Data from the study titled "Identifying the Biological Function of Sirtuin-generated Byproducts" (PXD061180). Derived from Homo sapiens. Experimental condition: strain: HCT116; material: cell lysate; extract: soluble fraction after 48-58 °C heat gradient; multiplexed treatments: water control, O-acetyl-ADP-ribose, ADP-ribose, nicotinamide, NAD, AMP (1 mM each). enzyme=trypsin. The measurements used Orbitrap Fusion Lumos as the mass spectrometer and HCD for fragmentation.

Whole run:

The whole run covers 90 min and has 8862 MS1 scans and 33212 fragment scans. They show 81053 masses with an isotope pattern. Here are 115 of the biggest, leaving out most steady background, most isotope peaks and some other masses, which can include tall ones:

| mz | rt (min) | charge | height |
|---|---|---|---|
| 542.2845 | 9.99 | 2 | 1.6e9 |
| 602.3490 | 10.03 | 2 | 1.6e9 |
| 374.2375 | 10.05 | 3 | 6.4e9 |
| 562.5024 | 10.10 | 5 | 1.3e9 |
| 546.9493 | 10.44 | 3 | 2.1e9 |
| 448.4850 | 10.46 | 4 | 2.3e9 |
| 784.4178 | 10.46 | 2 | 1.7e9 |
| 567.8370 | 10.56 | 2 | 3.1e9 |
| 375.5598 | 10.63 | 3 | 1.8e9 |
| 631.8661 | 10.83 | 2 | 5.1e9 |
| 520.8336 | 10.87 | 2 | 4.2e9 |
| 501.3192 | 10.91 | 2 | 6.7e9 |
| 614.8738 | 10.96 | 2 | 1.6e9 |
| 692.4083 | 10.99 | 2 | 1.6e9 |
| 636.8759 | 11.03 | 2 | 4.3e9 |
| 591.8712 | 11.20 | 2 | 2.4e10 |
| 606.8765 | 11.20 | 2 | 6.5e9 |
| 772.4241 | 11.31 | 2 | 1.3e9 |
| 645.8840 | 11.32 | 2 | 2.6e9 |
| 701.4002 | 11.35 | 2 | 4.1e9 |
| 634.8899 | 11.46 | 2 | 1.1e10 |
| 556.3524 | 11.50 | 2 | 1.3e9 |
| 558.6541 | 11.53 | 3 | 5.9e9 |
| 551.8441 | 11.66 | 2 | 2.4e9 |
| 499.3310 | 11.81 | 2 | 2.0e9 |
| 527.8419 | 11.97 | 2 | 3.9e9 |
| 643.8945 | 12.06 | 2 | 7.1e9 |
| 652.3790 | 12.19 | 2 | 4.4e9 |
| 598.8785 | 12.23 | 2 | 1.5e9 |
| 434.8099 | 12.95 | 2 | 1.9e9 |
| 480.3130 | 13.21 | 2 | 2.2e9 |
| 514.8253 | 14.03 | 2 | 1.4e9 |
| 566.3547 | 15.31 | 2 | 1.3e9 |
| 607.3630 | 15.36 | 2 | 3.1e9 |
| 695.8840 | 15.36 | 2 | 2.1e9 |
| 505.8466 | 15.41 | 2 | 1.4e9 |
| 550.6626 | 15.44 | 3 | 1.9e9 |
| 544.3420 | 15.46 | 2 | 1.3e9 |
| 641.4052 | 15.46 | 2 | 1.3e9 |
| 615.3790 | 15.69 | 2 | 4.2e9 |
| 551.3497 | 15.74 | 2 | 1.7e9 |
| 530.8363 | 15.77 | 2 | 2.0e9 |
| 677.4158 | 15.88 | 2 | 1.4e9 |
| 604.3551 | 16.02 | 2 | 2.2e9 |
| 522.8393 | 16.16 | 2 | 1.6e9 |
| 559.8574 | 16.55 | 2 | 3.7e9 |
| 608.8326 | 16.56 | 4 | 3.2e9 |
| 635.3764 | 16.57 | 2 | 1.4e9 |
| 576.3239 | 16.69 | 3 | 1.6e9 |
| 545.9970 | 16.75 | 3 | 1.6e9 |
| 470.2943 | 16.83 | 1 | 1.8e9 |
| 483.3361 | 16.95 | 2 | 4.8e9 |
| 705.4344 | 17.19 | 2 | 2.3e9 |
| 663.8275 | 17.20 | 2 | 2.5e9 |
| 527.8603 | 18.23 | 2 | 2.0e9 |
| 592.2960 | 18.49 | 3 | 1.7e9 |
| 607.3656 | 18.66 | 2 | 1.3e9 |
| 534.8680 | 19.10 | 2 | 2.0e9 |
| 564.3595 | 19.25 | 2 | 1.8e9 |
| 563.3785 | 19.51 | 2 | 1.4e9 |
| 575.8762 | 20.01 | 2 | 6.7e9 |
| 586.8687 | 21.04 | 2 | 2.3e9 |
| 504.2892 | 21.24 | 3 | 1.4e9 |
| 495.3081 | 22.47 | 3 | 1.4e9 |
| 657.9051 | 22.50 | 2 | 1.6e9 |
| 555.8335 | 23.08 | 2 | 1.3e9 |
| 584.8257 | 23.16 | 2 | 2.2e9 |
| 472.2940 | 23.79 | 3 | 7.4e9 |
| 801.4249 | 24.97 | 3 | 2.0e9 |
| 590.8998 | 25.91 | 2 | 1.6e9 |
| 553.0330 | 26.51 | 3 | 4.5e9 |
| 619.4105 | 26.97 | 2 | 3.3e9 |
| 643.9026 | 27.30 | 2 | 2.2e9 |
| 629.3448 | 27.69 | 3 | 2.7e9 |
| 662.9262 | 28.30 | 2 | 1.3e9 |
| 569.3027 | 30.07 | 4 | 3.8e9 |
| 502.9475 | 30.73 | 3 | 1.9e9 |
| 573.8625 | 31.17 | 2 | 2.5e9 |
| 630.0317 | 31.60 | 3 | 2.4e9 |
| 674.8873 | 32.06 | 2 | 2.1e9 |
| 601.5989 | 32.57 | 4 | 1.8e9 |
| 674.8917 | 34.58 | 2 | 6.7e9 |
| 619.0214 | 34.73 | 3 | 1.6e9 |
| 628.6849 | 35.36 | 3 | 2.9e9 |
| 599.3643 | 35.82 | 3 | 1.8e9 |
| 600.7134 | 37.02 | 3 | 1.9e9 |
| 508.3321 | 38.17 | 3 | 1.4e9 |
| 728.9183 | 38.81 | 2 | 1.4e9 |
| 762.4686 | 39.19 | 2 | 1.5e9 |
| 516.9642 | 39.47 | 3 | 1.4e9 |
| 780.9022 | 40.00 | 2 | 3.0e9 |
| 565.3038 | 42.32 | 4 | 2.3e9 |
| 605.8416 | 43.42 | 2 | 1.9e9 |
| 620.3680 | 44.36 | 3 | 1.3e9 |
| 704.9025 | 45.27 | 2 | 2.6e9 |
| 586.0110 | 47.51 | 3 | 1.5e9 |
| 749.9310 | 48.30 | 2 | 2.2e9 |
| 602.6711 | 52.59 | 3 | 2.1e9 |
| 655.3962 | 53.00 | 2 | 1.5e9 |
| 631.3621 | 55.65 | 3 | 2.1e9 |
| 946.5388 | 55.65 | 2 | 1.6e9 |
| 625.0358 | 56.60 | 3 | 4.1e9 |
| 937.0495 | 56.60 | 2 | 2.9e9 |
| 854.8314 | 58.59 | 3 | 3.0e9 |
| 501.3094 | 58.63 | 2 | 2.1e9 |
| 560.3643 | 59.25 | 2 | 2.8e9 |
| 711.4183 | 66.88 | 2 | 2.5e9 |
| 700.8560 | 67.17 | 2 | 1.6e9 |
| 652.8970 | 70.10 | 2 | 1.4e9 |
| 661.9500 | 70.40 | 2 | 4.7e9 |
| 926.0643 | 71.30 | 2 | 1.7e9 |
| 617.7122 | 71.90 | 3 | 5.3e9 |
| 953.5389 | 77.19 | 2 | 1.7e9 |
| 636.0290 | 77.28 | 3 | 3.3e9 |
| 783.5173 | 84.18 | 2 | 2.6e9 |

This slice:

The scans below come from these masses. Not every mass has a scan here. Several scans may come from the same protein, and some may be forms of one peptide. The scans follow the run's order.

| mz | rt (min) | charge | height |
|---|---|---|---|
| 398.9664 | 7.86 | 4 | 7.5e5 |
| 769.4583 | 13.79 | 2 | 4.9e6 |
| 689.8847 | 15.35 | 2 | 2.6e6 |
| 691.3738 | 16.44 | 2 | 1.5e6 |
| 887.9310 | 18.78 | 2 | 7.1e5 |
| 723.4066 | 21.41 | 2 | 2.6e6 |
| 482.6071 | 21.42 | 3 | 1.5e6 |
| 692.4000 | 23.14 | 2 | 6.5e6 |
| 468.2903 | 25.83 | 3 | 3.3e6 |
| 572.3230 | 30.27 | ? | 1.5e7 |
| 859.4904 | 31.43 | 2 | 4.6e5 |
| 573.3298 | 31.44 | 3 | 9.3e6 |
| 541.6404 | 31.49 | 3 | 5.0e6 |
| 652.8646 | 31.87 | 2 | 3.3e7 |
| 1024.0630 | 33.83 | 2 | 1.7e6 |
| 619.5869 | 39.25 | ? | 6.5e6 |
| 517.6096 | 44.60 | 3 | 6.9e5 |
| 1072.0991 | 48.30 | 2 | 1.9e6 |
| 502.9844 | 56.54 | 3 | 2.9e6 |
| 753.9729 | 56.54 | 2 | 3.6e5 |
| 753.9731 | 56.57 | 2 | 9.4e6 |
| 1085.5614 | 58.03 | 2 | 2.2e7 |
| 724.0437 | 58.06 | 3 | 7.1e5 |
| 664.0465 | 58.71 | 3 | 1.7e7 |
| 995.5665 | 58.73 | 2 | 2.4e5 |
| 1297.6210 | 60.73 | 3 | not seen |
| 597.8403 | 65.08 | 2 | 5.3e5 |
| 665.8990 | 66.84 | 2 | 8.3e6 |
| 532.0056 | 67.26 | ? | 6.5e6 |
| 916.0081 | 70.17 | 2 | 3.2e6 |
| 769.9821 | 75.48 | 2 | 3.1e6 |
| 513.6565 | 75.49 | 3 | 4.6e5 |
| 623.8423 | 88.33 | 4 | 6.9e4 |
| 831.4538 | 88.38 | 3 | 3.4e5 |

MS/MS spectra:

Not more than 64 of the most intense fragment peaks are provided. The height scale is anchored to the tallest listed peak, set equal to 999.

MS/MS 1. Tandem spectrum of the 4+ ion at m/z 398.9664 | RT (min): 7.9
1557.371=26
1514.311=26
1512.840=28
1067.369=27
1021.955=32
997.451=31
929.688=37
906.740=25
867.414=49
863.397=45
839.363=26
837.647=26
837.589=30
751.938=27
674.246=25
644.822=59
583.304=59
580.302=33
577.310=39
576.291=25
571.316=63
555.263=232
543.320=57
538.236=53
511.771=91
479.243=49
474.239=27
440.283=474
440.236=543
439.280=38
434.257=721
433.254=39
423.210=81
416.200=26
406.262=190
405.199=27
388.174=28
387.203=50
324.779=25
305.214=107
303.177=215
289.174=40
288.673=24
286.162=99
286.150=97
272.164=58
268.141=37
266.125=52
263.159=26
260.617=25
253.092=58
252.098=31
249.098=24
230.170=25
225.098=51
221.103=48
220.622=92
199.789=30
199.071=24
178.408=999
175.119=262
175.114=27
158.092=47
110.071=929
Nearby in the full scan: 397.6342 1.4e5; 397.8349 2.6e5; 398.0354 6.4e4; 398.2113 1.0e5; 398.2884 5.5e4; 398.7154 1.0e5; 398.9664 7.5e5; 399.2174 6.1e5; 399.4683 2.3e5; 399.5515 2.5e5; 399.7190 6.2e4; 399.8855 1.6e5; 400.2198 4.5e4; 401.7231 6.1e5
Peak assignments: no ion series assigned
Shortlist: not identified

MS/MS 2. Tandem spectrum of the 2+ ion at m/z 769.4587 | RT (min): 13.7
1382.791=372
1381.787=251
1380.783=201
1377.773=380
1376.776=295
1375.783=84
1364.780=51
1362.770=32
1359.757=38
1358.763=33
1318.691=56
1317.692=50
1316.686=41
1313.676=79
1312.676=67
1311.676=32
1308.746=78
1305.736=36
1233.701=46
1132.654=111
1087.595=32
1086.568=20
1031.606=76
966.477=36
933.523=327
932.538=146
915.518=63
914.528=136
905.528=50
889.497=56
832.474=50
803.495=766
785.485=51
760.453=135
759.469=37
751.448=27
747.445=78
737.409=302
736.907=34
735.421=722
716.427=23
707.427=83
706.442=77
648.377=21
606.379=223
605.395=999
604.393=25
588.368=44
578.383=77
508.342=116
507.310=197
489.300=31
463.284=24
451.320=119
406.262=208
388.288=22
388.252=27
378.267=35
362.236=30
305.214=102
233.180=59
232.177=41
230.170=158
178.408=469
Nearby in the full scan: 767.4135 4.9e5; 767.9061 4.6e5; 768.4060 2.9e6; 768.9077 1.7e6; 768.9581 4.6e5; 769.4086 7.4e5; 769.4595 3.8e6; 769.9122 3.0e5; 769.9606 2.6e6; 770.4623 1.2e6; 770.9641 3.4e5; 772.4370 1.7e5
Peak assignments: 305.214 [cleaved tag] | 378.267 [a1] | 406.262 [b1] | 451.320 [y1] | 489.300 [b2-H2O] | 507.310 [b2] | 508.342 [y2] | 578.383 [a3] | 588.368 [b3-H2O] | 605.395 [y3] | 606.379 [b3] | 706.442 [y4] | 707.427 [a4] | 735.421 [b4] | 760.453 [precursor-H2O²⁺] | 785.485 [y5-H2O] | 803.495 [y5] | 832.474 [b5] | 905.528 [a6] | 914.528 [y6-H2O] | 915.518 [b6-H2O] | 932.538 [y6] | 933.523 [b6] | 1031.606 [y7] | 1087.595 [b8] | 1132.654 [y8]
Shortlist: {"[+304.2071]-TTVEPTPGK[+304.2071]": 0.99}
Source protein: Echinoderm microtubule-associated protein-like 4 (EML4, Q9HC35)

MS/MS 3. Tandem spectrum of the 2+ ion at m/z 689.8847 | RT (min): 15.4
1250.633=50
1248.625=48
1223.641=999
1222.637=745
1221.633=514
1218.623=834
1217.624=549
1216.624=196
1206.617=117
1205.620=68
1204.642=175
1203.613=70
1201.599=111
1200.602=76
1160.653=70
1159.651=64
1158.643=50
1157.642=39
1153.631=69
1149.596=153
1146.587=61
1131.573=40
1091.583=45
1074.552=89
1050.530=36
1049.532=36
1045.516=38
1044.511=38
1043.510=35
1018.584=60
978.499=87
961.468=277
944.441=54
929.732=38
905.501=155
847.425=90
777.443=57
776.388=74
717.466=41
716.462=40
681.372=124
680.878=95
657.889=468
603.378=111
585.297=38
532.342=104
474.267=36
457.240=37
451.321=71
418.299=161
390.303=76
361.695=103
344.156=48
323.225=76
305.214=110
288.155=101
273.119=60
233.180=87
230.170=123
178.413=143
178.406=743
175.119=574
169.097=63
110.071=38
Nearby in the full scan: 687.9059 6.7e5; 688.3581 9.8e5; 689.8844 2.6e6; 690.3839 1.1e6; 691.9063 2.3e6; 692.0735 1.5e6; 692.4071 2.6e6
Peak assignments: 175.119 [y1] | 273.119 [y2-NH3] | 305.214 [cleaved tag] | 344.156 [y3-NH3] | 390.303 [a1] | 418.299 [b1] | 457.240 [y4-NH3] | 474.267 [y4] | 532.342 [b2] | 585.297 [y5-NH3] | 603.378 [b3] | 680.878 [precursor-H2O²⁺] | 681.372 [precursor-NH3²⁺] | 776.388 [y7] | 777.443 [b5] | 847.425 [y8] | 905.501 [b6] | 944.441 [y9-NH3] | 961.468 [y9] | 1018.584 [b7] | 1204.642 [b9]
Shortlist: {"[+304.2071]-LNASSQLADR": 0.99}
Source protein: Protein FAM91A1 (FAM91A1, Q658Y4)

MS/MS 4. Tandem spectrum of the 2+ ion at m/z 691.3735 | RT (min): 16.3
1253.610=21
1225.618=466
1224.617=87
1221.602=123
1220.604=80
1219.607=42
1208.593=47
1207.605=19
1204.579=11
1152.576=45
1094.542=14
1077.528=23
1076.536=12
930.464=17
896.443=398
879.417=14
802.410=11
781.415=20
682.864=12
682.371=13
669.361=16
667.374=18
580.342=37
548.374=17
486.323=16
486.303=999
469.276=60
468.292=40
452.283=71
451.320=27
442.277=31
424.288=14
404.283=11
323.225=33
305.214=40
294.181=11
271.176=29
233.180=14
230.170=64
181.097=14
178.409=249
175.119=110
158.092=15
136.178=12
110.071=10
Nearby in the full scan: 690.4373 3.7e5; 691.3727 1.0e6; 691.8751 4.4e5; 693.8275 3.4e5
Peak assignments: 158.092 [y1-NH3] | 175.119 [y1] | 271.176 [y2-NH3] | 305.214 [cleaved tag] | 424.288 [a1] | 452.283 [b1] | 468.292 [y4-H2O] | 469.276 [y4-NH3] | 486.303 [y4] | 580.342 [b2] | 667.374 [b3] | 682.371 [precursor-H2O²⁺] | 682.864 [precursor-NH3²⁺] | 781.415 [b4] | 802.410 [y7] | 879.417 [b5-NH3] | 896.443 [b5] | 930.464 [y8] | 1076.536 [b7-H2O] | 1094.542 [b7]
Shortlist: {"[+304.2071]-FQSNDPTLR": 0.99}
Source protein: Coatomer subunit gamma-1 (COPG1, Q9Y678)

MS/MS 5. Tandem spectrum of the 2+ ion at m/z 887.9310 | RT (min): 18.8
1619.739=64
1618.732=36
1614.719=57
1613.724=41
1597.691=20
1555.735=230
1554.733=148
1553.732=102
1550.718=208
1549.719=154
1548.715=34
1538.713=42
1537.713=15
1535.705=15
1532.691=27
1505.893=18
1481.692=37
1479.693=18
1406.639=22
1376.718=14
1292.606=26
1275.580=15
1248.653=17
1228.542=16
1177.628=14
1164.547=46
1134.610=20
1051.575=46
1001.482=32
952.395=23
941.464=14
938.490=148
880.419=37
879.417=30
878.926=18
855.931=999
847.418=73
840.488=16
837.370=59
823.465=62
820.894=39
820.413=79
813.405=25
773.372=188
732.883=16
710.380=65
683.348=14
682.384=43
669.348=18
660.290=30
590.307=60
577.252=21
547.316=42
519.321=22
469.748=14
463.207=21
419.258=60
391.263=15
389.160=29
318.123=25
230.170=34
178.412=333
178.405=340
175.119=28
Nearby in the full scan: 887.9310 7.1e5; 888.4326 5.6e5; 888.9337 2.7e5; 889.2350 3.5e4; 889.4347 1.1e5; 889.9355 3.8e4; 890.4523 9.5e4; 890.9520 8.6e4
Peak assignments: 175.119 [y1] | 318.123 [y2-NH3] | 391.263 [a1] | 419.258 [b1] | 463.207 [y3] | 519.321 [a2] | 547.316 [b2] | 577.252 [y4] | 660.290 [y5-CH4SO] | 682.384 [a3] | 710.380 [b3] | 773.372 [y6-CH4SO] | 823.465 [b4] | 837.370 [y6] | 855.931 [precursor-CH4SO²⁺] | 878.926 [precursor-H2O²⁺] | 879.417 [precursor-NH3²⁺] | 938.490 [b5] | 952.395 [y7] | 1001.482 [y8-CH4SO] | 1051.575 [b6] | 1134.610 [b7-CH4SO] | 1164.547 [y9-CH4SO] | 1228.542 [y9] | 1248.653 [b8-CH4SO] | 1292.606 [y10-CH4SO] | 1376.718 [b9-CH4SO]
Shortlist: {"[+304.2071]-NQYIDLM[+15.9949]NQC[+57.0215]R": 0.99}
Source protein: Protein FAM91A1 (FAM91A1, Q658Y4)

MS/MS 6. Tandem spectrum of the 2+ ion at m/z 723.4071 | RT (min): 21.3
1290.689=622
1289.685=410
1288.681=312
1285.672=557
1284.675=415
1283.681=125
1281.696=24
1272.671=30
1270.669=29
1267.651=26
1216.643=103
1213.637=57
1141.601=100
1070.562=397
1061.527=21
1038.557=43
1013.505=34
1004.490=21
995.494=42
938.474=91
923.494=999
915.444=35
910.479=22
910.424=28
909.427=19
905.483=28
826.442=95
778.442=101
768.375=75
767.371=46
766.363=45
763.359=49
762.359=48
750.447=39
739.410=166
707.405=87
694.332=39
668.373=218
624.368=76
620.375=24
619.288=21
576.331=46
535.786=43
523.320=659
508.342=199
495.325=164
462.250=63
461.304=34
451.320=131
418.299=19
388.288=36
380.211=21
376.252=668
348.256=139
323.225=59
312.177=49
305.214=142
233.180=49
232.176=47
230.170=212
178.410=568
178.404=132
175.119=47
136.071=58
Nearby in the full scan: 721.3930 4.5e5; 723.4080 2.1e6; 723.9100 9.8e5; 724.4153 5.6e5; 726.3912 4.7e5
Peak assignments: 305.214 [cleaved tag] | 348.256 [a1] | 376.252 [b1] | 451.320 [y1] | 462.250 [y6²⁺] | 495.325 [a2] | 508.342 [y2] | 523.320 [b2] | 535.786 [y7²⁺] | 620.375 [b3] | 668.373 [y3] | 707.405 [b4] | 739.410 [y4] | 750.447 [a5] | 778.442 [b5] | 826.442 [y5] | 905.483 [y6-H2O] | 910.479 [a6] | 923.494 [y6] | 938.474 [b6] | 995.494 [b7] | 1070.562 [y7]
Shortlist: {"[+304.2071]-AFPSAC[+57.0215]GK[+304.2071]": 0.99}
Source protein: Phosphoenolpyruvate carboxykinase [GTP], mitochondrial (PCK2, Q16822) (or a close relative)

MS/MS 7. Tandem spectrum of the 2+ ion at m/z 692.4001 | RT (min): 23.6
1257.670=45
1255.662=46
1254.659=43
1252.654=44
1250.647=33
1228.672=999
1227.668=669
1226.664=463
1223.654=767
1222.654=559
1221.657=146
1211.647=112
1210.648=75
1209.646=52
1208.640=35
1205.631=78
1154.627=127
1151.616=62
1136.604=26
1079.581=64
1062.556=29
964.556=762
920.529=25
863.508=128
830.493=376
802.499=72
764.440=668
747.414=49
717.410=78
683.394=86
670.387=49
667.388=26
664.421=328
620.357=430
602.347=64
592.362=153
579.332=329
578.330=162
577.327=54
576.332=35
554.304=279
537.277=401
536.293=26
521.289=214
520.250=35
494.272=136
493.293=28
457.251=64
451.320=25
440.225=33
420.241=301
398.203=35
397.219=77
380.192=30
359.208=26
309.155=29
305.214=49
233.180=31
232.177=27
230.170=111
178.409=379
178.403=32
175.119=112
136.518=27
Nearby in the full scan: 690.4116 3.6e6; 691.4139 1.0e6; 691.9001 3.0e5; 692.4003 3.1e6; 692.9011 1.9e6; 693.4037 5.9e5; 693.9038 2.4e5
Peak assignments: 175.119 [y1] | 305.214 [cleaved tag] | 309.155 [int PPGG] | 380.192 [int PPGGA] | 420.241 [b1] | 440.225 [y5-NH3] | 457.251 [y5] | 493.293 [a2] | 521.289 [b2] | 537.277 [y6-NH3] | 554.304 [y6] | 592.362 [a3] | 602.347 [b3-H2O] | 620.357 [b3] | 667.388 [y7] | 683.394 [precursor-H2O²⁺] | 717.410 [b4] | 747.414 [y8-NH3] | 764.440 [y8] | 802.499 [a5] | 830.493 [b5] | 863.508 [y9] | 964.556 [y10]
Shortlist: {"[+304.2071]-DTVPLPPGGAR": 0.99}
Source protein: Phosphoenolpyruvate carboxykinase [GTP], mitochondrial (PCK2, Q16822)

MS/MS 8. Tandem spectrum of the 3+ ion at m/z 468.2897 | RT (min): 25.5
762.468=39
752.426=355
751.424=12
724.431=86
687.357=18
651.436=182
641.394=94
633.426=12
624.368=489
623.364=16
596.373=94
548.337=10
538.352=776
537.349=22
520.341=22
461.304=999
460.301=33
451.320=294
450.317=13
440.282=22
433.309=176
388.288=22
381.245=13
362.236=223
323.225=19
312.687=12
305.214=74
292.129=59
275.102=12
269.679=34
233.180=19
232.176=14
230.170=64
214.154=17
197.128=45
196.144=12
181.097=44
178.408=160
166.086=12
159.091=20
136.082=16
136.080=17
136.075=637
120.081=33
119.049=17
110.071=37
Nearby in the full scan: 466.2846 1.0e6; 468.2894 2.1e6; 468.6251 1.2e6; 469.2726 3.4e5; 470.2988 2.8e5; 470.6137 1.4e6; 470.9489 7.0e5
Peak assignments: 136.075 [imm(Y)] | 269.679 [y2²⁺] | 292.129 [int YQ] | 305.214 [cleaved tag] | 362.236 [b1] | 381.245 [y4-H2O²⁺] | 433.309 [a2] | 451.320 [y1] | 461.304 [b2] | 520.341 [y2-H2O] | 538.352 [y2] | 596.373 [a3] | 624.368 [b3] | 633.426 [y3-H2O] | 651.436 [y3] | 724.431 [a4] | 752.426 [b4] | 762.468 [y4-NH3]
Shortlist: {"[+304.2071]-GVYQISK[+304.2071]": 0.99}
Source protein: Echinoderm microtubule-associated protein-like 4 (EML4, Q9HC35)

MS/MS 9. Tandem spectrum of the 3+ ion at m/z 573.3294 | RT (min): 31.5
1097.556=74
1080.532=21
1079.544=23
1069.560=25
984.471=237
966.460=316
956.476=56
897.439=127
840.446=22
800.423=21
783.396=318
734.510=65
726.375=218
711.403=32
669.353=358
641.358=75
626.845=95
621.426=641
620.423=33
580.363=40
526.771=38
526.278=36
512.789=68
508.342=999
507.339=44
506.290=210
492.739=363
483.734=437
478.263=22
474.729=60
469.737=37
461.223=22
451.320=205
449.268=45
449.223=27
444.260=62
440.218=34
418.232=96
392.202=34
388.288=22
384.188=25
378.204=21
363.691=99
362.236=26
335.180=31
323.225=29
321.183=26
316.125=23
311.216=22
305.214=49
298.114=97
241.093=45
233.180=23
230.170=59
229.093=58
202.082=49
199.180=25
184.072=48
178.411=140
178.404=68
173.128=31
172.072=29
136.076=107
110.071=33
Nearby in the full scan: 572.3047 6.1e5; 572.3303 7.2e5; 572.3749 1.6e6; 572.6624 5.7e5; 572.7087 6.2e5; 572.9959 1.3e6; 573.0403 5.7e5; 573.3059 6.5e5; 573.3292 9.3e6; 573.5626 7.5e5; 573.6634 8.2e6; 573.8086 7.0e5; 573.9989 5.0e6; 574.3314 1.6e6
Peak assignments: 136.076 [imm(Y)] | 172.072 [int GN] | 184.072 [int NS-H2O] | 202.082 [int NS] | 229.093 [int GGN] | 305.214 [cleaved tag] | 311.216 [y3²⁺] | 316.125 [int GGNS] | 362.236 [b1] | 449.268 [b2] | 451.320 [y1] | 506.290 [b3] | 508.342 [y2] | 621.426 [y3] | 626.845 [y10-NH3²⁺] | 641.358 [a4] | 669.353 [b4] | 726.375 [b5] | 734.510 [y4] | 783.396 [b6] | 897.439 [b7] | 956.476 [a8] | 966.460 [b8-H2O] | 984.471 [b8] | 1069.560 [a9] | 1079.544 [b9-H2O] | 1080.532 [b9-NH3] | 1097.556 [b9]
Shortlist: {"[+304.2071]-GSGYGGNSLLGK[+304.2071]": 0.99}
Source protein: Phosphoenolpyruvate carboxykinase [GTP], mitochondrial (PCK2, Q16822) (or a close relative)

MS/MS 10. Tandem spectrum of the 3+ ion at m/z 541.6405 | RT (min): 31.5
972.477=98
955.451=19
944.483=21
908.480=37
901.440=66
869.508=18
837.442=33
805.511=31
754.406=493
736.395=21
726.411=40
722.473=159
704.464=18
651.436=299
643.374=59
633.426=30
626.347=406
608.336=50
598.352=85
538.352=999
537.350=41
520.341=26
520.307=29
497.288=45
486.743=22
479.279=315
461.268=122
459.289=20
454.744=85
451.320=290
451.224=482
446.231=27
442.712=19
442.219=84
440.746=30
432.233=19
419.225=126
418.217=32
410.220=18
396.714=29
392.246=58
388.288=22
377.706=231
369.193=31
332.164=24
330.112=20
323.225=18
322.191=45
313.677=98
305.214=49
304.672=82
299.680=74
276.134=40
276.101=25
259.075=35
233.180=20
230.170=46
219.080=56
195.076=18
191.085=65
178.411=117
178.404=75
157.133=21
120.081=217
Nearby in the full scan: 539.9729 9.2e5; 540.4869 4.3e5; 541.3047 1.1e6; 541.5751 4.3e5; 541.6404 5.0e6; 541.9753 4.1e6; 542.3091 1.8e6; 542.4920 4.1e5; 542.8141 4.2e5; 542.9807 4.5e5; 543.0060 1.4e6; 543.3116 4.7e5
Peak assignments: 120.081 [imm(F)] | 191.085 [int M[+15.9949]A-CO] | 219.080 [int M[+15.9949]A] | 276.101 [int QM[+15.9949]] | 276.134 [int FQ] | 305.214 [cleaved tag] | 332.164 [int M[+15.9949]AL] | 392.246 [b1] | 451.320 [y1] | 461.268 [b2-H2O] | 479.279 [b2] | 520.307 [precursor-CH4SO³⁺] | 520.341 [y2-H2O] | 538.352 [y2] | 598.352 [a3] | 608.336 [b3-H2O] | 626.347 [b3] | 633.426 [y3-H2O] | 651.436 [y3] | 704.464 [y4-H2O] | 722.473 [y4] | 726.411 [a4] | 736.395 [b4-H2O] | 754.406 [b4] | 805.511 [y5-CH4SO] | 837.442 [b5-CH4SO] | 869.508 [y5] | 901.440 [b5] | 908.480 [b6-CH4SO] | 944.483 [a6] | 955.451 [b6-NH3] | 972.477 [b6]
Shortlist: {"[+304.2071]-SSFQM[+15.9949]ALSK[+304.2071]": 0.99}
Source protein: Isocitrate dehydrogenase [NADP] cytoplasmic (IDH1, O75874)

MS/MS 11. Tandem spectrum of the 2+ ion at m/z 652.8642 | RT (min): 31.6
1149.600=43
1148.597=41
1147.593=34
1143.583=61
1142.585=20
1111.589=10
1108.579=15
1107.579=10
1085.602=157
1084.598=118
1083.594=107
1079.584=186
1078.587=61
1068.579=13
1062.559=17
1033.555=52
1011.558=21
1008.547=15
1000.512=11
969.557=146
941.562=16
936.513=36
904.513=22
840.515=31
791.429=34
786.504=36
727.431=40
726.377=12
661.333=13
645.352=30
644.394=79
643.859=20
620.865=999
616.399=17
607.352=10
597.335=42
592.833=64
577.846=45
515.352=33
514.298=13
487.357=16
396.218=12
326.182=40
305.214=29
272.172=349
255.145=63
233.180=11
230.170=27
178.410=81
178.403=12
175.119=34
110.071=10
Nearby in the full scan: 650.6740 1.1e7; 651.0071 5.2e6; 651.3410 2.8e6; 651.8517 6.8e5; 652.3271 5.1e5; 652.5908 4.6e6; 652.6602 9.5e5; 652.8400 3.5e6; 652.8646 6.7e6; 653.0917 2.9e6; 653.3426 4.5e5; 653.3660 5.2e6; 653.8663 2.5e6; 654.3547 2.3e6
Peak assignments: 175.119 [y1] | 255.145 [y2-NH3] | 272.172 [y2] | 305.214 [cleaved tag] | 487.357 [a2] | 514.298 [y4] | 515.352 [b2] | 597.335 [y5-CH4SO] | 616.399 [a3] | 620.865 [precursor-CH4SO²⁺] | 643.859 [precursor-H2O²⁺] | 644.394 [b3] | 661.333 [y5] | 726.377 [y6-CH4SO] | 727.431 [b4-CH4SO] | 791.429 [b4] | 840.515 [b5-CH4SO] | 904.513 [b5] | 969.557 [b6-CH4SO] | 1033.555 [b6]
Shortlist: {"[+304.2071]-PLEM[+15.9949]IEPR": 0.99}
Source protein: Small ribosomal subunit protein uS9 (RPS16, P62249)

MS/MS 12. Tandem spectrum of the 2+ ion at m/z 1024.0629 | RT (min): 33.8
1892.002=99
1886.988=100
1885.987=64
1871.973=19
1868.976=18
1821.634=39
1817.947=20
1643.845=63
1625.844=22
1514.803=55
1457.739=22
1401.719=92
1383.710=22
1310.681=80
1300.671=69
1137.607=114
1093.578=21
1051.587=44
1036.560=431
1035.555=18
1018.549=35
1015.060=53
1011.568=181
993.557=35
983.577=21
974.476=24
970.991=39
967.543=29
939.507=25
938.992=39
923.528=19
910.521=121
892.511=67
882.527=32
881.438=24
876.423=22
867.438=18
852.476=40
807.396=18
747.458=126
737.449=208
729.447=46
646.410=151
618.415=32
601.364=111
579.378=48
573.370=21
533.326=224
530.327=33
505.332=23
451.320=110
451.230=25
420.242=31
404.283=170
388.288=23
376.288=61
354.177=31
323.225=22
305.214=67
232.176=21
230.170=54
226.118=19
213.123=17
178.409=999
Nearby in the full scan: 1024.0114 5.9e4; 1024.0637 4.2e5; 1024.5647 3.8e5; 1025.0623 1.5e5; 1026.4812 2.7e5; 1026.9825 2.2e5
Peak assignments: 305.214 [cleaved tag] | 376.288 [a1] | 404.283 [b1] | 451.320 [y1] | 505.332 [a2] | 533.326 [b2] | 579.378 [y2] | 618.415 [a3] | 646.410 [b3] | 729.447 [b4-H2O] | 737.449 [y4] | 747.458 [b4] | 852.476 [y5] | 882.527 [a5] | 892.511 [b5-H2O] | 910.521 [b5] | 939.507 [y6] | 983.577 [a6] | 993.557 [b6-H2O] | 1011.568 [b6] | 1015.060 [precursor-H2O²⁺] | 1018.549 [y7-H2O] | 1036.560 [y7] | 1137.607 [y8] | 1300.671 [y9] | 1310.681 [b9] | 1383.710 [y10-H2O] | 1401.719 [y10] | 1514.803 [y11] | 1625.844 [y12-H2O] | 1643.845 [y12]
Shortlist: {"[+304.2071]-VEITYTPSDGTQK[+304.2071]": 0.99}
Source protein: Isocitrate dehydrogenase [NADP] cytoplasmic (IDH1, O75874)

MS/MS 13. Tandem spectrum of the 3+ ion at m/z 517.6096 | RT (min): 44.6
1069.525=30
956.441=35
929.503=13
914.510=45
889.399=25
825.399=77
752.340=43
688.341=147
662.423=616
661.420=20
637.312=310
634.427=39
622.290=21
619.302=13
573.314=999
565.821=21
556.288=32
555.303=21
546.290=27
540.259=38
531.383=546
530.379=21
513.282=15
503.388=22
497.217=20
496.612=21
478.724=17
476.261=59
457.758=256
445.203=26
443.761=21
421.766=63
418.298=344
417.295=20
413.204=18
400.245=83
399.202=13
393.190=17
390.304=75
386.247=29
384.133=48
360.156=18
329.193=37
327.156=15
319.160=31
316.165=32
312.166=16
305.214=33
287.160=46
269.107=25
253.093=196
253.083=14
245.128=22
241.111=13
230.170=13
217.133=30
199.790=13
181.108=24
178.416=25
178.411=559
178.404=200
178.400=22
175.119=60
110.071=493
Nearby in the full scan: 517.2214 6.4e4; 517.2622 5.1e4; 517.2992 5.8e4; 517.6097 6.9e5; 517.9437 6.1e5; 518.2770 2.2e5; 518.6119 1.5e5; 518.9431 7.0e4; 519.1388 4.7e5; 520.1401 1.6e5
Peak assignments: 110.071 [imm(H)] | 175.119 [y1] | 217.133 [int PF-CO] | 241.111 [int MH-CO] | 245.128 [int PF] | 253.093 [int HD] | 269.107 [int MH] | 287.160 [y5-CH4SO²⁺] | 305.214 [cleaved tag] | 316.165 [int PFA] | 319.160 [y5²⁺] | 329.193 [y3-CH4SO] | 360.156 [int DPF] | 384.133 [int MHD] | 390.304 [a1] | 393.190 [y3] | 400.245 [b4²⁺] | 413.204 [y7-CH4SO²⁺] | 418.298 [b1] | 445.203 [y7²⁺] | 457.758 [b5²⁺] | 476.261 [y4-CH4SO] | 497.217 [int IMHD] | 503.388 [a2] | 531.383 [b2] | 540.259 [y4] | 573.314 [y5-CH4SO] | 634.427 [a3] | 637.312 [y5] | 662.423 [b3] | 688.341 [y6-CH4SO] | 752.340 [y6] | 825.399 [y7-CH4SO] | 889.399 [y7] | 914.510 [b5] | 956.441 [y8-CH4SO] | 1069.525 [y9-CH4SO]
Shortlist: {"[+304.2071]-IIMHDPFAM[+15.9949]R": 0.99}
Source protein: Phosphoenolpyruvate carboxykinase [GTP], mitochondrial (PCK2, Q16822) (or a close relative)

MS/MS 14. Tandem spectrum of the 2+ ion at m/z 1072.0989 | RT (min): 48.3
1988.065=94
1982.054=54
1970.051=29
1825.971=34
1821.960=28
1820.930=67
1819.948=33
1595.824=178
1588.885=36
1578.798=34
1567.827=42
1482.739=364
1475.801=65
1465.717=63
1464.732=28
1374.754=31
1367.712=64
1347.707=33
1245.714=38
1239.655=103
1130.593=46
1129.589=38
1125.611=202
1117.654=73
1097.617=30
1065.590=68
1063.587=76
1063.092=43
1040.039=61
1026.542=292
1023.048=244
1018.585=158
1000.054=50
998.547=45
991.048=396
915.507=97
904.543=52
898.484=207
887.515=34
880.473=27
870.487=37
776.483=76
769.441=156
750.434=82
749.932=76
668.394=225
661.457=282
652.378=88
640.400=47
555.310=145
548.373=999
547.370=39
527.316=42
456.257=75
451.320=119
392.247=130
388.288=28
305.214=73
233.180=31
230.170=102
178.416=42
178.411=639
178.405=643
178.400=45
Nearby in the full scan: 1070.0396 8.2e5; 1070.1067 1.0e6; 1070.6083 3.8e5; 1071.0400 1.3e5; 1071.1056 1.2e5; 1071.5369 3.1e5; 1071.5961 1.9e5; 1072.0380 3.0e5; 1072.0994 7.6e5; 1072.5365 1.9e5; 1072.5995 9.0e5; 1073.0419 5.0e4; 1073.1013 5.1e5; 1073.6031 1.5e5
Peak assignments: 305.214 [cleaved tag] | 392.247 [b1] | 451.320 [y1] | 527.316 [a2] | 548.373 [y2] | 555.310 [b2] | 640.400 [a3] | 661.457 [y3] | 668.394 [b3] | 769.441 [b4] | 776.483 [y4] | 870.487 [a5] | 880.473 [b5-H2O] | 887.515 [y5-NH3] | 898.484 [b5] | 904.543 [y5] | 998.547 [a6] | 1018.585 [y6] | 1026.542 [b6] | 1063.092 [precursor-H2O²⁺] | 1063.587 [precursor-NH3²⁺] | 1097.617 [a7] | 1117.654 [y7] | 1125.611 [b7] | 1239.655 [b8] | 1245.714 [y8] | 1367.712 [b9] | 1374.754 [y9] | 1464.732 [b10-H2O] | 1465.717 [b10-NH3] | 1475.801 [y10] | 1482.739 [b10] | 1567.827 [a11] | 1578.798 [b11-NH3] | 1588.885 [y11] | 1595.824 [b11]
Shortlist: {"[+304.2071]-SYLTEQVNQDLPK[+304.2071]": 0.99}
Source protein: Phosphoenolpyruvate carboxykinase [GTP], mitochondrial (PCK2, Q16822)

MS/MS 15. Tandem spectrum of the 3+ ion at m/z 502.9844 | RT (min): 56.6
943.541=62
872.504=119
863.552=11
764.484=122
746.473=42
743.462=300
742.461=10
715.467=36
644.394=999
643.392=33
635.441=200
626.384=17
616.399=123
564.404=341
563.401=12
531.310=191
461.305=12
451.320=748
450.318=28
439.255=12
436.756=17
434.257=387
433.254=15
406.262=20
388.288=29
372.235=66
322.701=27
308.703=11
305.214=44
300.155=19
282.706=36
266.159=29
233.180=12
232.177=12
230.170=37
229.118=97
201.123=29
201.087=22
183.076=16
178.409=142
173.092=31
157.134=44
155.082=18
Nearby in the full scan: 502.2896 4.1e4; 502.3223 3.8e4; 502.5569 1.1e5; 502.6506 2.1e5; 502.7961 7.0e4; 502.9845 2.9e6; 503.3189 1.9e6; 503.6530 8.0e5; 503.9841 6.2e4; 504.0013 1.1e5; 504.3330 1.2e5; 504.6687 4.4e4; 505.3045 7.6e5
Peak assignments: 173.092 [int EA-CO] | 183.076 [int EA-H2O] | 201.087 [int EA] | 201.123 [int VE-CO] | 229.118 [int VE] | 282.706 [y2²⁺] | 300.155 [int VEA] | 305.214 [cleaved tag] | 406.262 [a1] | 434.257 [b1] | 439.255 [int PLVE] | 451.320 [y1] | 531.310 [b2] | 564.404 [y2] | 616.399 [a3] | 626.384 [b3-H2O] | 635.441 [y3] | 644.394 [b3] | 715.467 [a4] | 743.462 [b4] | 746.473 [y4-H2O] | 764.484 [y4] | 863.552 [y5] | 872.504 [b5] | 943.541 [b6]
Shortlist: {"[+304.2071]-EPLVEALK[+304.2071]": 0.99}
Source protein: Testis-expressed protein 2 (TEX2, Q8IWB9)

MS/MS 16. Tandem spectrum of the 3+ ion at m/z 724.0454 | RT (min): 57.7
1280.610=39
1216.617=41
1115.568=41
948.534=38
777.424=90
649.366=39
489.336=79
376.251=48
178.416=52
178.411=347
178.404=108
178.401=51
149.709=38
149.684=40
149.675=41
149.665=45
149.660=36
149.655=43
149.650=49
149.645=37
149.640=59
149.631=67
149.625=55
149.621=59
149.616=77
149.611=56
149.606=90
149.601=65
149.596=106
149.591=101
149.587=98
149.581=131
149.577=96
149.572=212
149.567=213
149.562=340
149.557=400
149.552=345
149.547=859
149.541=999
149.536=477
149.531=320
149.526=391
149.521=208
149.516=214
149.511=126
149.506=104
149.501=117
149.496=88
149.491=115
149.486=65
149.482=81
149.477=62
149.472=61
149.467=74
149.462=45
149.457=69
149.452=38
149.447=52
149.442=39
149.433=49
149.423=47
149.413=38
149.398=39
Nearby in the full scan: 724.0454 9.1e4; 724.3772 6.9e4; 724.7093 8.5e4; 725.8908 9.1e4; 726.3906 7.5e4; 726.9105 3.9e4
Peak assignments: 376.251 [b1] | 489.336 [b2] | 649.366 [b3] | 777.424 [b4] | 1115.568 [y10-CH4SO] | 1216.617 [y11-CH4SO] | 1280.610 [y11]
Shortlist: {"[+304.2071]-ALC[+57.0215]QITDSTM[+15.9949]LQAIER": 0.90}
Source protein: Coatomer subunit gamma-1 (COPG1, Q9Y678)

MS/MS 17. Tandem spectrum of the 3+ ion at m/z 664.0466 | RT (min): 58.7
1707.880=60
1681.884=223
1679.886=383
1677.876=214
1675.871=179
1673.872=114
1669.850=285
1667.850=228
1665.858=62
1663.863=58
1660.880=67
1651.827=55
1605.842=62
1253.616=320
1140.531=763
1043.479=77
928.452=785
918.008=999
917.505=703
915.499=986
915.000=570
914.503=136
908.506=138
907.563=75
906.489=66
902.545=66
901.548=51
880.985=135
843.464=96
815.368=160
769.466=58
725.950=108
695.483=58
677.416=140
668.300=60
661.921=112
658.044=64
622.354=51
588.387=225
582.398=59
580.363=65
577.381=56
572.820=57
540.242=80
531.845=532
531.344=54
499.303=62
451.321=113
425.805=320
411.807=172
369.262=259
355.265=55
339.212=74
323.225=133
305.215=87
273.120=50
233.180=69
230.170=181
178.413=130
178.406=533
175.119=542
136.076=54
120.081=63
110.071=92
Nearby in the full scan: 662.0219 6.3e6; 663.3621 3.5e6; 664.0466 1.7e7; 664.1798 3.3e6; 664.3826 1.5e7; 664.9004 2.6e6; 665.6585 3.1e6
Peak assignments: 120.081 [imm(F)] | 136.076 [imm(Y)] | 175.119 [y1] | 273.120 [y2-NH3] | 305.215 [cleaved tag] | 369.262 [b1²⁺] | 425.805 [b2²⁺] | 531.845 [b4²⁺] | 540.242 [y4] | 588.387 [b5²⁺] | 658.044 [precursor-H2O³⁺] | 661.921 [b6²⁺] | 668.300 [y5] | 725.950 [b7²⁺] | 769.466 [b8²⁺] | 815.368 [y6] | 908.506 [b10²⁺] | 928.452 [y7] | 1043.479 [y8] | 1140.531 [y9] | 1253.616 [y10]
Shortlist: {"[+304.2071]-K[+304.2071]LPDIFQSYDR": 0.99}
Source protein: Protein FAM91A1 (FAM91A1, Q658Y4) (or a close relative)

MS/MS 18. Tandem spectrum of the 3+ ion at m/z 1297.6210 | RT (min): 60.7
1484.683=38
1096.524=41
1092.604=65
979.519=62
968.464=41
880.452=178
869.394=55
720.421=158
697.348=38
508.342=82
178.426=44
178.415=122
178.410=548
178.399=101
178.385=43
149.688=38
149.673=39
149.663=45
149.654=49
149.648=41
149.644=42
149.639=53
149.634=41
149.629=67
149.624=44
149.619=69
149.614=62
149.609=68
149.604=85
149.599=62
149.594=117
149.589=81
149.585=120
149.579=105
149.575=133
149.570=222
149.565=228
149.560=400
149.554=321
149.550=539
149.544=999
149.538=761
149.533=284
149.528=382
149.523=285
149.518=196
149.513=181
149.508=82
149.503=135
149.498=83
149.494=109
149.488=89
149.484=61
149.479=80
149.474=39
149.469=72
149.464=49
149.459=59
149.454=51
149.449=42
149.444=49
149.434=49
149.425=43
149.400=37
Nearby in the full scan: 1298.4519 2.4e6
Peak assignments: 508.342 [y2] | 697.348 [b3] | 720.421 [y4] | 869.394 [b5] | 880.452 [y5] | 968.464 [b6] | 979.519 [y6] | 1092.604 [y7] | 1096.524 [b7] | 1484.683 [b11]
Shortlist: {"[+304.2071]-NYDGDVQSDSVAQGYGSLGM[+15.9949]M[+15.9949]TSVLVC[+57.0215]PDGK[+304.2071]": 0.90}
Source protein: Isocitrate dehydrogenase [NADP] cytoplasmic (IDH1, O75874)

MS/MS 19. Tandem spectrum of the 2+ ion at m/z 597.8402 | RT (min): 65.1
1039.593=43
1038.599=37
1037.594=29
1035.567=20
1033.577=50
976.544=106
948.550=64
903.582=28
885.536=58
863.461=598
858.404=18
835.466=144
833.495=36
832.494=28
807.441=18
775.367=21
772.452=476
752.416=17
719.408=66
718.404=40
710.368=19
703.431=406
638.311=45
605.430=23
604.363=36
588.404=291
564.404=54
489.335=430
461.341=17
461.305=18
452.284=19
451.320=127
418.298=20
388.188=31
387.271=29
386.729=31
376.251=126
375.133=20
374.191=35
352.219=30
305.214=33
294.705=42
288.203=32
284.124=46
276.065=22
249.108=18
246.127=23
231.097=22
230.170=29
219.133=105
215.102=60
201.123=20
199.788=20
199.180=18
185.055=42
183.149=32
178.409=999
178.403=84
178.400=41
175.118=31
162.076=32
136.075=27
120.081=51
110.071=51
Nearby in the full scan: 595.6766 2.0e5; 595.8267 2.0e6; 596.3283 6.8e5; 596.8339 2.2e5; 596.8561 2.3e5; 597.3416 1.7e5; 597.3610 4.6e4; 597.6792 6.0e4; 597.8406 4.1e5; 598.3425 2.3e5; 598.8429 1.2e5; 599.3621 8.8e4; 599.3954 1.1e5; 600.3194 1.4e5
Peak assignments: 201.123 [y2-H2O] | 219.133 [y2] | 305.214 [cleaved tag] | 375.133 [int VDC[+57.0215]] | 376.251 [b1] | 461.341 [a2] | 489.335 [b2] | 588.404 [b3] | 703.431 [b4] | 835.466 [a5] | 863.461 [b5] | 948.550 [a6] | 976.544 [b6]
Shortlist: {"[+304.2071]-AIVDC[+57.0215]IIS": 0.98}
Source protein: Coatomer subunit gamma-1 (COPG1, Q9Y678) (or a close relative)

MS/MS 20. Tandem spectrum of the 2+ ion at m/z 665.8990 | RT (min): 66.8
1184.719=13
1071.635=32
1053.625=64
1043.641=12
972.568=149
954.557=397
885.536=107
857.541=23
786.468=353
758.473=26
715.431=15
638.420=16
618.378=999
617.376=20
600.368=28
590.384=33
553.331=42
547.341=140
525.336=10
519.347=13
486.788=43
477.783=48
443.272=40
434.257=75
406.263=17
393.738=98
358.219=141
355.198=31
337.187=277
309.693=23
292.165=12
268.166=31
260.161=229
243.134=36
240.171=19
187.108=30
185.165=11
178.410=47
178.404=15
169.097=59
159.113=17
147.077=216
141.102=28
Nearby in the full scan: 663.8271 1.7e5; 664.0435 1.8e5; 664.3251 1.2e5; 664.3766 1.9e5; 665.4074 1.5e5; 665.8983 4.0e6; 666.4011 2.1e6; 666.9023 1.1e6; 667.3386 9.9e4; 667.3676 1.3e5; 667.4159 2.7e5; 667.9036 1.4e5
Peak assignments: 141.102 [int AP-CO] | 147.077 [y1] | 159.113 [int VS-CO] | 169.097 [int AP] | 187.108 [int VS] | 243.134 [y2-NH3] | 260.161 [y2] | 268.166 [int PAV] | 355.198 [int PAVS] | 406.263 [a1] | 434.257 [b1] | 519.347 [a2] | 547.341 [b2] | 590.384 [a3] | 600.368 [b3-H2O] | 618.378 [b3] | 715.431 [b4] | 758.473 [a5] | 786.468 [b5] | 857.541 [a6] | 885.536 [b6] | 954.557 [b7-H2O] | 972.568 [b7] | 1043.641 [a8] | 1053.625 [b8-H2O] | 1071.635 [b8] | 1184.719 [b9]
Shortlist: {"[+304.2071]-ELAPAVSVLQ": 0.99}
Source protein: Coatomer subunit gamma-1 (COPG1, Q9Y678) (or a close relative)

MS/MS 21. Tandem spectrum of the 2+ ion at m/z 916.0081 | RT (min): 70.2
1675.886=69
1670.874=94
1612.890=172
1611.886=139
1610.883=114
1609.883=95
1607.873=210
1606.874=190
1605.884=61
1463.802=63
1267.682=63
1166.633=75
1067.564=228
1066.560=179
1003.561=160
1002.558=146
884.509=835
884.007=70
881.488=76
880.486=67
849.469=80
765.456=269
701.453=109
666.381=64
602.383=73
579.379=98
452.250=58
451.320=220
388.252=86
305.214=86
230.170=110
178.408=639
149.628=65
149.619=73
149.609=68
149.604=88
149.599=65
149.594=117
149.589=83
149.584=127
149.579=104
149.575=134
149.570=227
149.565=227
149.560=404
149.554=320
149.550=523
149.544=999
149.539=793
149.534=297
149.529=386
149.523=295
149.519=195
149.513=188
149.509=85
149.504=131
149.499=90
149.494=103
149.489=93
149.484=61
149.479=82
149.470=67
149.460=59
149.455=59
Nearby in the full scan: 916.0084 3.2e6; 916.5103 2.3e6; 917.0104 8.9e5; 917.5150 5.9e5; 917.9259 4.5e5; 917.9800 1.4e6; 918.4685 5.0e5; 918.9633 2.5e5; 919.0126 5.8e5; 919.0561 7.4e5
Peak assignments: 305.214 [cleaved tag] | 451.320 [y1] | 452.250 [b1] | 579.379 [y2] | 602.383 [b3-CH4SO] | 666.381 [b3] | 701.453 [b4-CH4SO] | 765.456 [b4] | 880.486 [y4] | 881.488 [y4 iso1] | 884.007 [precursor-CH4SO²⁺] | 1002.558 [b6-CH4SO] | 1003.561 [b6-CH4SO iso1] | 1066.560 [b6] | 1067.564 [b6 iso1]
Shortlist: {"[+304.2071]-M[+15.9949]LTVWDWQK[+304.2071]": 0.90}
Source protein: Echinoderm microtubule-associated protein-like 4 (EML4, Q9HC35)

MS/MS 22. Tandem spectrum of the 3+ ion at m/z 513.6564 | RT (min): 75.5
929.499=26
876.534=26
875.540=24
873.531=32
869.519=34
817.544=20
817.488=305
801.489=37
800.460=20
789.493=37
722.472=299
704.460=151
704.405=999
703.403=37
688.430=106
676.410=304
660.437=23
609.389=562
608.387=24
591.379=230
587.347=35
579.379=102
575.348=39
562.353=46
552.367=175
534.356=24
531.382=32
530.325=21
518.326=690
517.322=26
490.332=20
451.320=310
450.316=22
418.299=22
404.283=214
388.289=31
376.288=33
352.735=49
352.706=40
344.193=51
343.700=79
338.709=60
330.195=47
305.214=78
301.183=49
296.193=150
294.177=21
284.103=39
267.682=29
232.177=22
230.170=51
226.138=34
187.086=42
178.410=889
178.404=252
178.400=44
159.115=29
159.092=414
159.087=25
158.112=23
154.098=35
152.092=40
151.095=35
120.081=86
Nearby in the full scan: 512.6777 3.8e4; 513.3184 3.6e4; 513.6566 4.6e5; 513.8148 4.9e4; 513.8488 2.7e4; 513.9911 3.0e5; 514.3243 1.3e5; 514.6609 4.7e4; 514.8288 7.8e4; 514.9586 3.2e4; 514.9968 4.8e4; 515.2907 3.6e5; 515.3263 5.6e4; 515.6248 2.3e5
Peak assignments: 159.092 [imm(W)] | 267.682 [y2-H2O²⁺] | 296.193 [y3-H2O²⁺] | 305.214 [cleaved tag] | 352.735 [y4-H2O²⁺] | 376.288 [a1] | 404.283 [b1] | 451.320 [y1] | 490.332 [a2] | 518.326 [b2] | 534.356 [y2-H2O] | 552.367 [y2] | 591.379 [y3-H2O] | 609.389 [y3] | 676.410 [a3] | 704.405 [b3] | 704.460 [y4-H2O] | 722.472 [y4] | 789.493 [a4] | 800.460 [b4-NH3] | 817.488 [b4] | 817.544 [y5-H2O]
Shortlist: {"[+304.2071]-VNWLLGTK[+304.2071]": 0.99}
Source protein: WD repeat-containing protein 53 (WDR53, Q7Z5U6)

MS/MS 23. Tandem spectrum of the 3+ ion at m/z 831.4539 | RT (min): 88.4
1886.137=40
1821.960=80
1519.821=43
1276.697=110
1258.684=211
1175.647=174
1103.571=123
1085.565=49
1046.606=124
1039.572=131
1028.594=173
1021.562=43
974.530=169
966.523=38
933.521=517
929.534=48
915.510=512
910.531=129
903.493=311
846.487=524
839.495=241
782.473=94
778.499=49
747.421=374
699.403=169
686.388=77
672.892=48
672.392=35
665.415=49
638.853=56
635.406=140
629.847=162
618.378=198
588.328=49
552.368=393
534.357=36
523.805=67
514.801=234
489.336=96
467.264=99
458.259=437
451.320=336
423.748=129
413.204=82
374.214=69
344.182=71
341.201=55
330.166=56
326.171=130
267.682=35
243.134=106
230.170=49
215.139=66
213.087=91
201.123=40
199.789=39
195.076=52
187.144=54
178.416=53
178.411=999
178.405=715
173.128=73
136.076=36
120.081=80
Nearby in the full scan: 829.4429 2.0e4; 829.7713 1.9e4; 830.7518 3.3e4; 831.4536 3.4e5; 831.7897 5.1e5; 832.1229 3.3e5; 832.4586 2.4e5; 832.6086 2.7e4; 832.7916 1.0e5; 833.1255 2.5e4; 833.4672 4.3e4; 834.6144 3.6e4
Peak assignments: 120.081 [imm(F)] | 173.128 [int SI-CO] | 187.144 [int TI-CO] | 201.123 [int SI] | 215.139 [int TI] | 243.134 [int LE] | 267.682 [y2-H2O²⁺] | 326.171 [int IET-H2O] | 330.166 [int SIE] | 341.201 [y3-H2O²⁺] | 344.182 [int IET] | 451.320 [y1] | 489.336 [b2] | 534.357 [y2-H2O] | 552.368 [y2] | 618.378 [b3] | 635.406 [y3-CH4SO] | 699.403 [y3] | 747.421 [b4] | 782.473 [y4-CH4SO] | 839.495 [y5-CH4SO] | 846.487 [b5] | 903.493 [y5] | 910.531 [y6-CH4SO] | 915.510 [b6-H2O] | 933.521 [b6] | 974.530 [y6] | 1028.594 [b7-H2O] | 1039.572 [y7-CH4SO] | 1046.606 [b7] | 1085.565 [y7-H2O] | 1103.571 [y7] | 1175.647 [b8] | 1258.684 [b9-H2O] | 1276.697 [b9]
Shortlist: {"[+304.2071]-ALEEVSIETIEAGFM[+15.9949]TK[+304.2071]": 0.99}
Source protein: Isocitrate dehydrogenase [NADP] cytoplasmic (IDH1, O75874)

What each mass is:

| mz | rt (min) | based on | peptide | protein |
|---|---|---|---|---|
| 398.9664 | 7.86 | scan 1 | unknown | - |
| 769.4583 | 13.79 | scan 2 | [+304.2071]-TTVEPTPGK[+304.2071] | EML4 |
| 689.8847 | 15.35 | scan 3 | [+304.2071]-LNASSQLADR | FAM91A1 |
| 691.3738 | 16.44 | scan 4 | [+304.2071]-FQSNDPTLR | COPG1 |
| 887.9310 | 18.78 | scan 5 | [+304.2071]-NQYIDLM[+15.9949]NQC[+57.0215]R | FAM91A1 |
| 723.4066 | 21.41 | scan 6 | [+304.2071]-AFPSAC[+57.0215]GK[+304.2071] | PCK2 (or a close relative) |
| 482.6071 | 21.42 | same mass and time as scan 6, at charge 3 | [+304.2071]-AFPSAC[+57.0215]GK[+304.2071] | PCK2 (or a close relative) |
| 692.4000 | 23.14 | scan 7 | [+304.2071]-DTVPLPPGGAR | PCK2 |
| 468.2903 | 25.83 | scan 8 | [+304.2071]-GVYQISK[+304.2071] | EML4 |
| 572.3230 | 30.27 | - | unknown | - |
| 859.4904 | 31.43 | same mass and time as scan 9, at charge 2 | [+304.2071]-GSGYGGNSLLGK[+304.2071] | PCK2 (or a close relative) |
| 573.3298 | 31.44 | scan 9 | [+304.2071]-GSGYGGNSLLGK[+304.2071] | PCK2 (or a close relative) |
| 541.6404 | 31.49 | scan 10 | [+304.2071]-SSFQM[+15.9949]ALSK[+304.2071] | IDH1 |
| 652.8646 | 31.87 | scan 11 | [+304.2071]-PLEM[+15.9949]IEPR | RPS16 |
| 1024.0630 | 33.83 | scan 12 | [+304.2071]-VEITYTPSDGTQK[+304.2071] | IDH1 |
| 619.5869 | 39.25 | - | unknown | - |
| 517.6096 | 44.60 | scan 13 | [+304.2071]-IIMHDPFAM[+15.9949]R | PCK2 (or a close relative) |
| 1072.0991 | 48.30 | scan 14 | [+304.2071]-SYLTEQVNQDLPK[+304.2071] | PCK2 |
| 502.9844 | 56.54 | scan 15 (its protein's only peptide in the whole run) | [+304.2071]-EPLVEALK[+304.2071] | TEX2 (rests on one peptide) |
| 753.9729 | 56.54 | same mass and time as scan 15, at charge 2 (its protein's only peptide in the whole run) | [+304.2071]-EPLVEALK[+304.2071] | TEX2 (rests on one peptide) |
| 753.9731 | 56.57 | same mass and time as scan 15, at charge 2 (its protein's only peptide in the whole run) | [+304.2071]-EPLVEALK[+304.2071] | TEX2 (rests on one peptide) |
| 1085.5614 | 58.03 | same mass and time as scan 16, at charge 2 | [+304.2071]-ALC[+57.0215]QITDSTM[+15.9949]LQAIER | COPG1 |
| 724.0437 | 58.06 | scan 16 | [+304.2071]-ALC[+57.0215]QITDSTM[+15.9949]LQAIER | COPG1 |
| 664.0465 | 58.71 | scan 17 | [+304.2071]-K[+304.2071]LPDIFQSYDR | FAM91A1 (or a close relative) |
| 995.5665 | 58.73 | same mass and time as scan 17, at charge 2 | [+304.2071]-K[+304.2071]LPDIFQSYDR | FAM91A1 (or a close relative) |
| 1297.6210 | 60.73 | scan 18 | [+304.2071]-NYDGDVQSDSVAQGYGSLGM[+15.9949]M[+15.9949]TSVLVC[+57.0215]PDGK[+304.2071] | IDH1 |
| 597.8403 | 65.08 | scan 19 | [+304.2071]-AIVDC[+57.0215]IIS | COPG1 (or a close relative) |
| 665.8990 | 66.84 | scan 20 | [+304.2071]-ELAPAVSVLQ | COPG1 (or a close relative) |
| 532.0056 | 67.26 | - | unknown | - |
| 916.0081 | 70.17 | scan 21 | [+304.2071]-M[+15.9949]LTVWDWQK[+304.2071] | EML4 |
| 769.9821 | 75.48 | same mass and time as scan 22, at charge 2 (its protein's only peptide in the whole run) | [+304.2071]-VNWLLGTK[+304.2071] | WDR53 (rests on one peptide) |
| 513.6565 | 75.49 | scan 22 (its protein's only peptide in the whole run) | [+304.2071]-VNWLLGTK[+304.2071] | WDR53 (rests on one peptide) |
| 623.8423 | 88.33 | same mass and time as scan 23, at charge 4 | [+304.2071]-ALEEVSIETIEAGFM[+15.9949]TK[+304.2071] | IDH1 |
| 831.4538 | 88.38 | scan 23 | [+304.2071]-ALEEVSIETIEAGFM[+15.9949]TK[+304.2071] | IDH1 |

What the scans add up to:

- Scans 2, 8 and 21: 3 peptides of Echinoderm microtubule-associated protein-like 4 (EML4, Q9HC35). These scans cover residues 390-398, 485-493 and 497-503 of its 981 residues.
- Scans 3, 5 and 17: 3 peptides of Protein FAM91A1 (FAM91A1, Q658Y4). These scans cover residues 132-142, 559-569 and 659-668 of its 838 residues. 1 of the peptides could also come from a close relative.
- Scans 4, 16, 19 and 20: 4 peptides of Coatomer subunit gamma-1 (COPG1, Q9Y678). These scans cover residues 77-85, 127-142, 284-293 and 416-423 of its 874 residues. 2 of the peptides could also come from a close relative.
- Scans 6, 7, 9, 13 and 14: 5 peptides of Phosphoenolpyruvate carboxykinase [GTP], mitochondrial (PCK2, Q16822). These scans cover residues 118-128, 250-261, 301-308, 492-501 and 612-624 of its 640 residues. 3 of the peptides could also come from a close relative.
- Scans 10, 12, 18 and 23: 4 peptides of Isocitrate dehydrogenase [NADP] cytoplasmic (IDH1, O75874). These scans cover residues 152-164, 195-203, 271-301 and 358-374 of its 414 residues.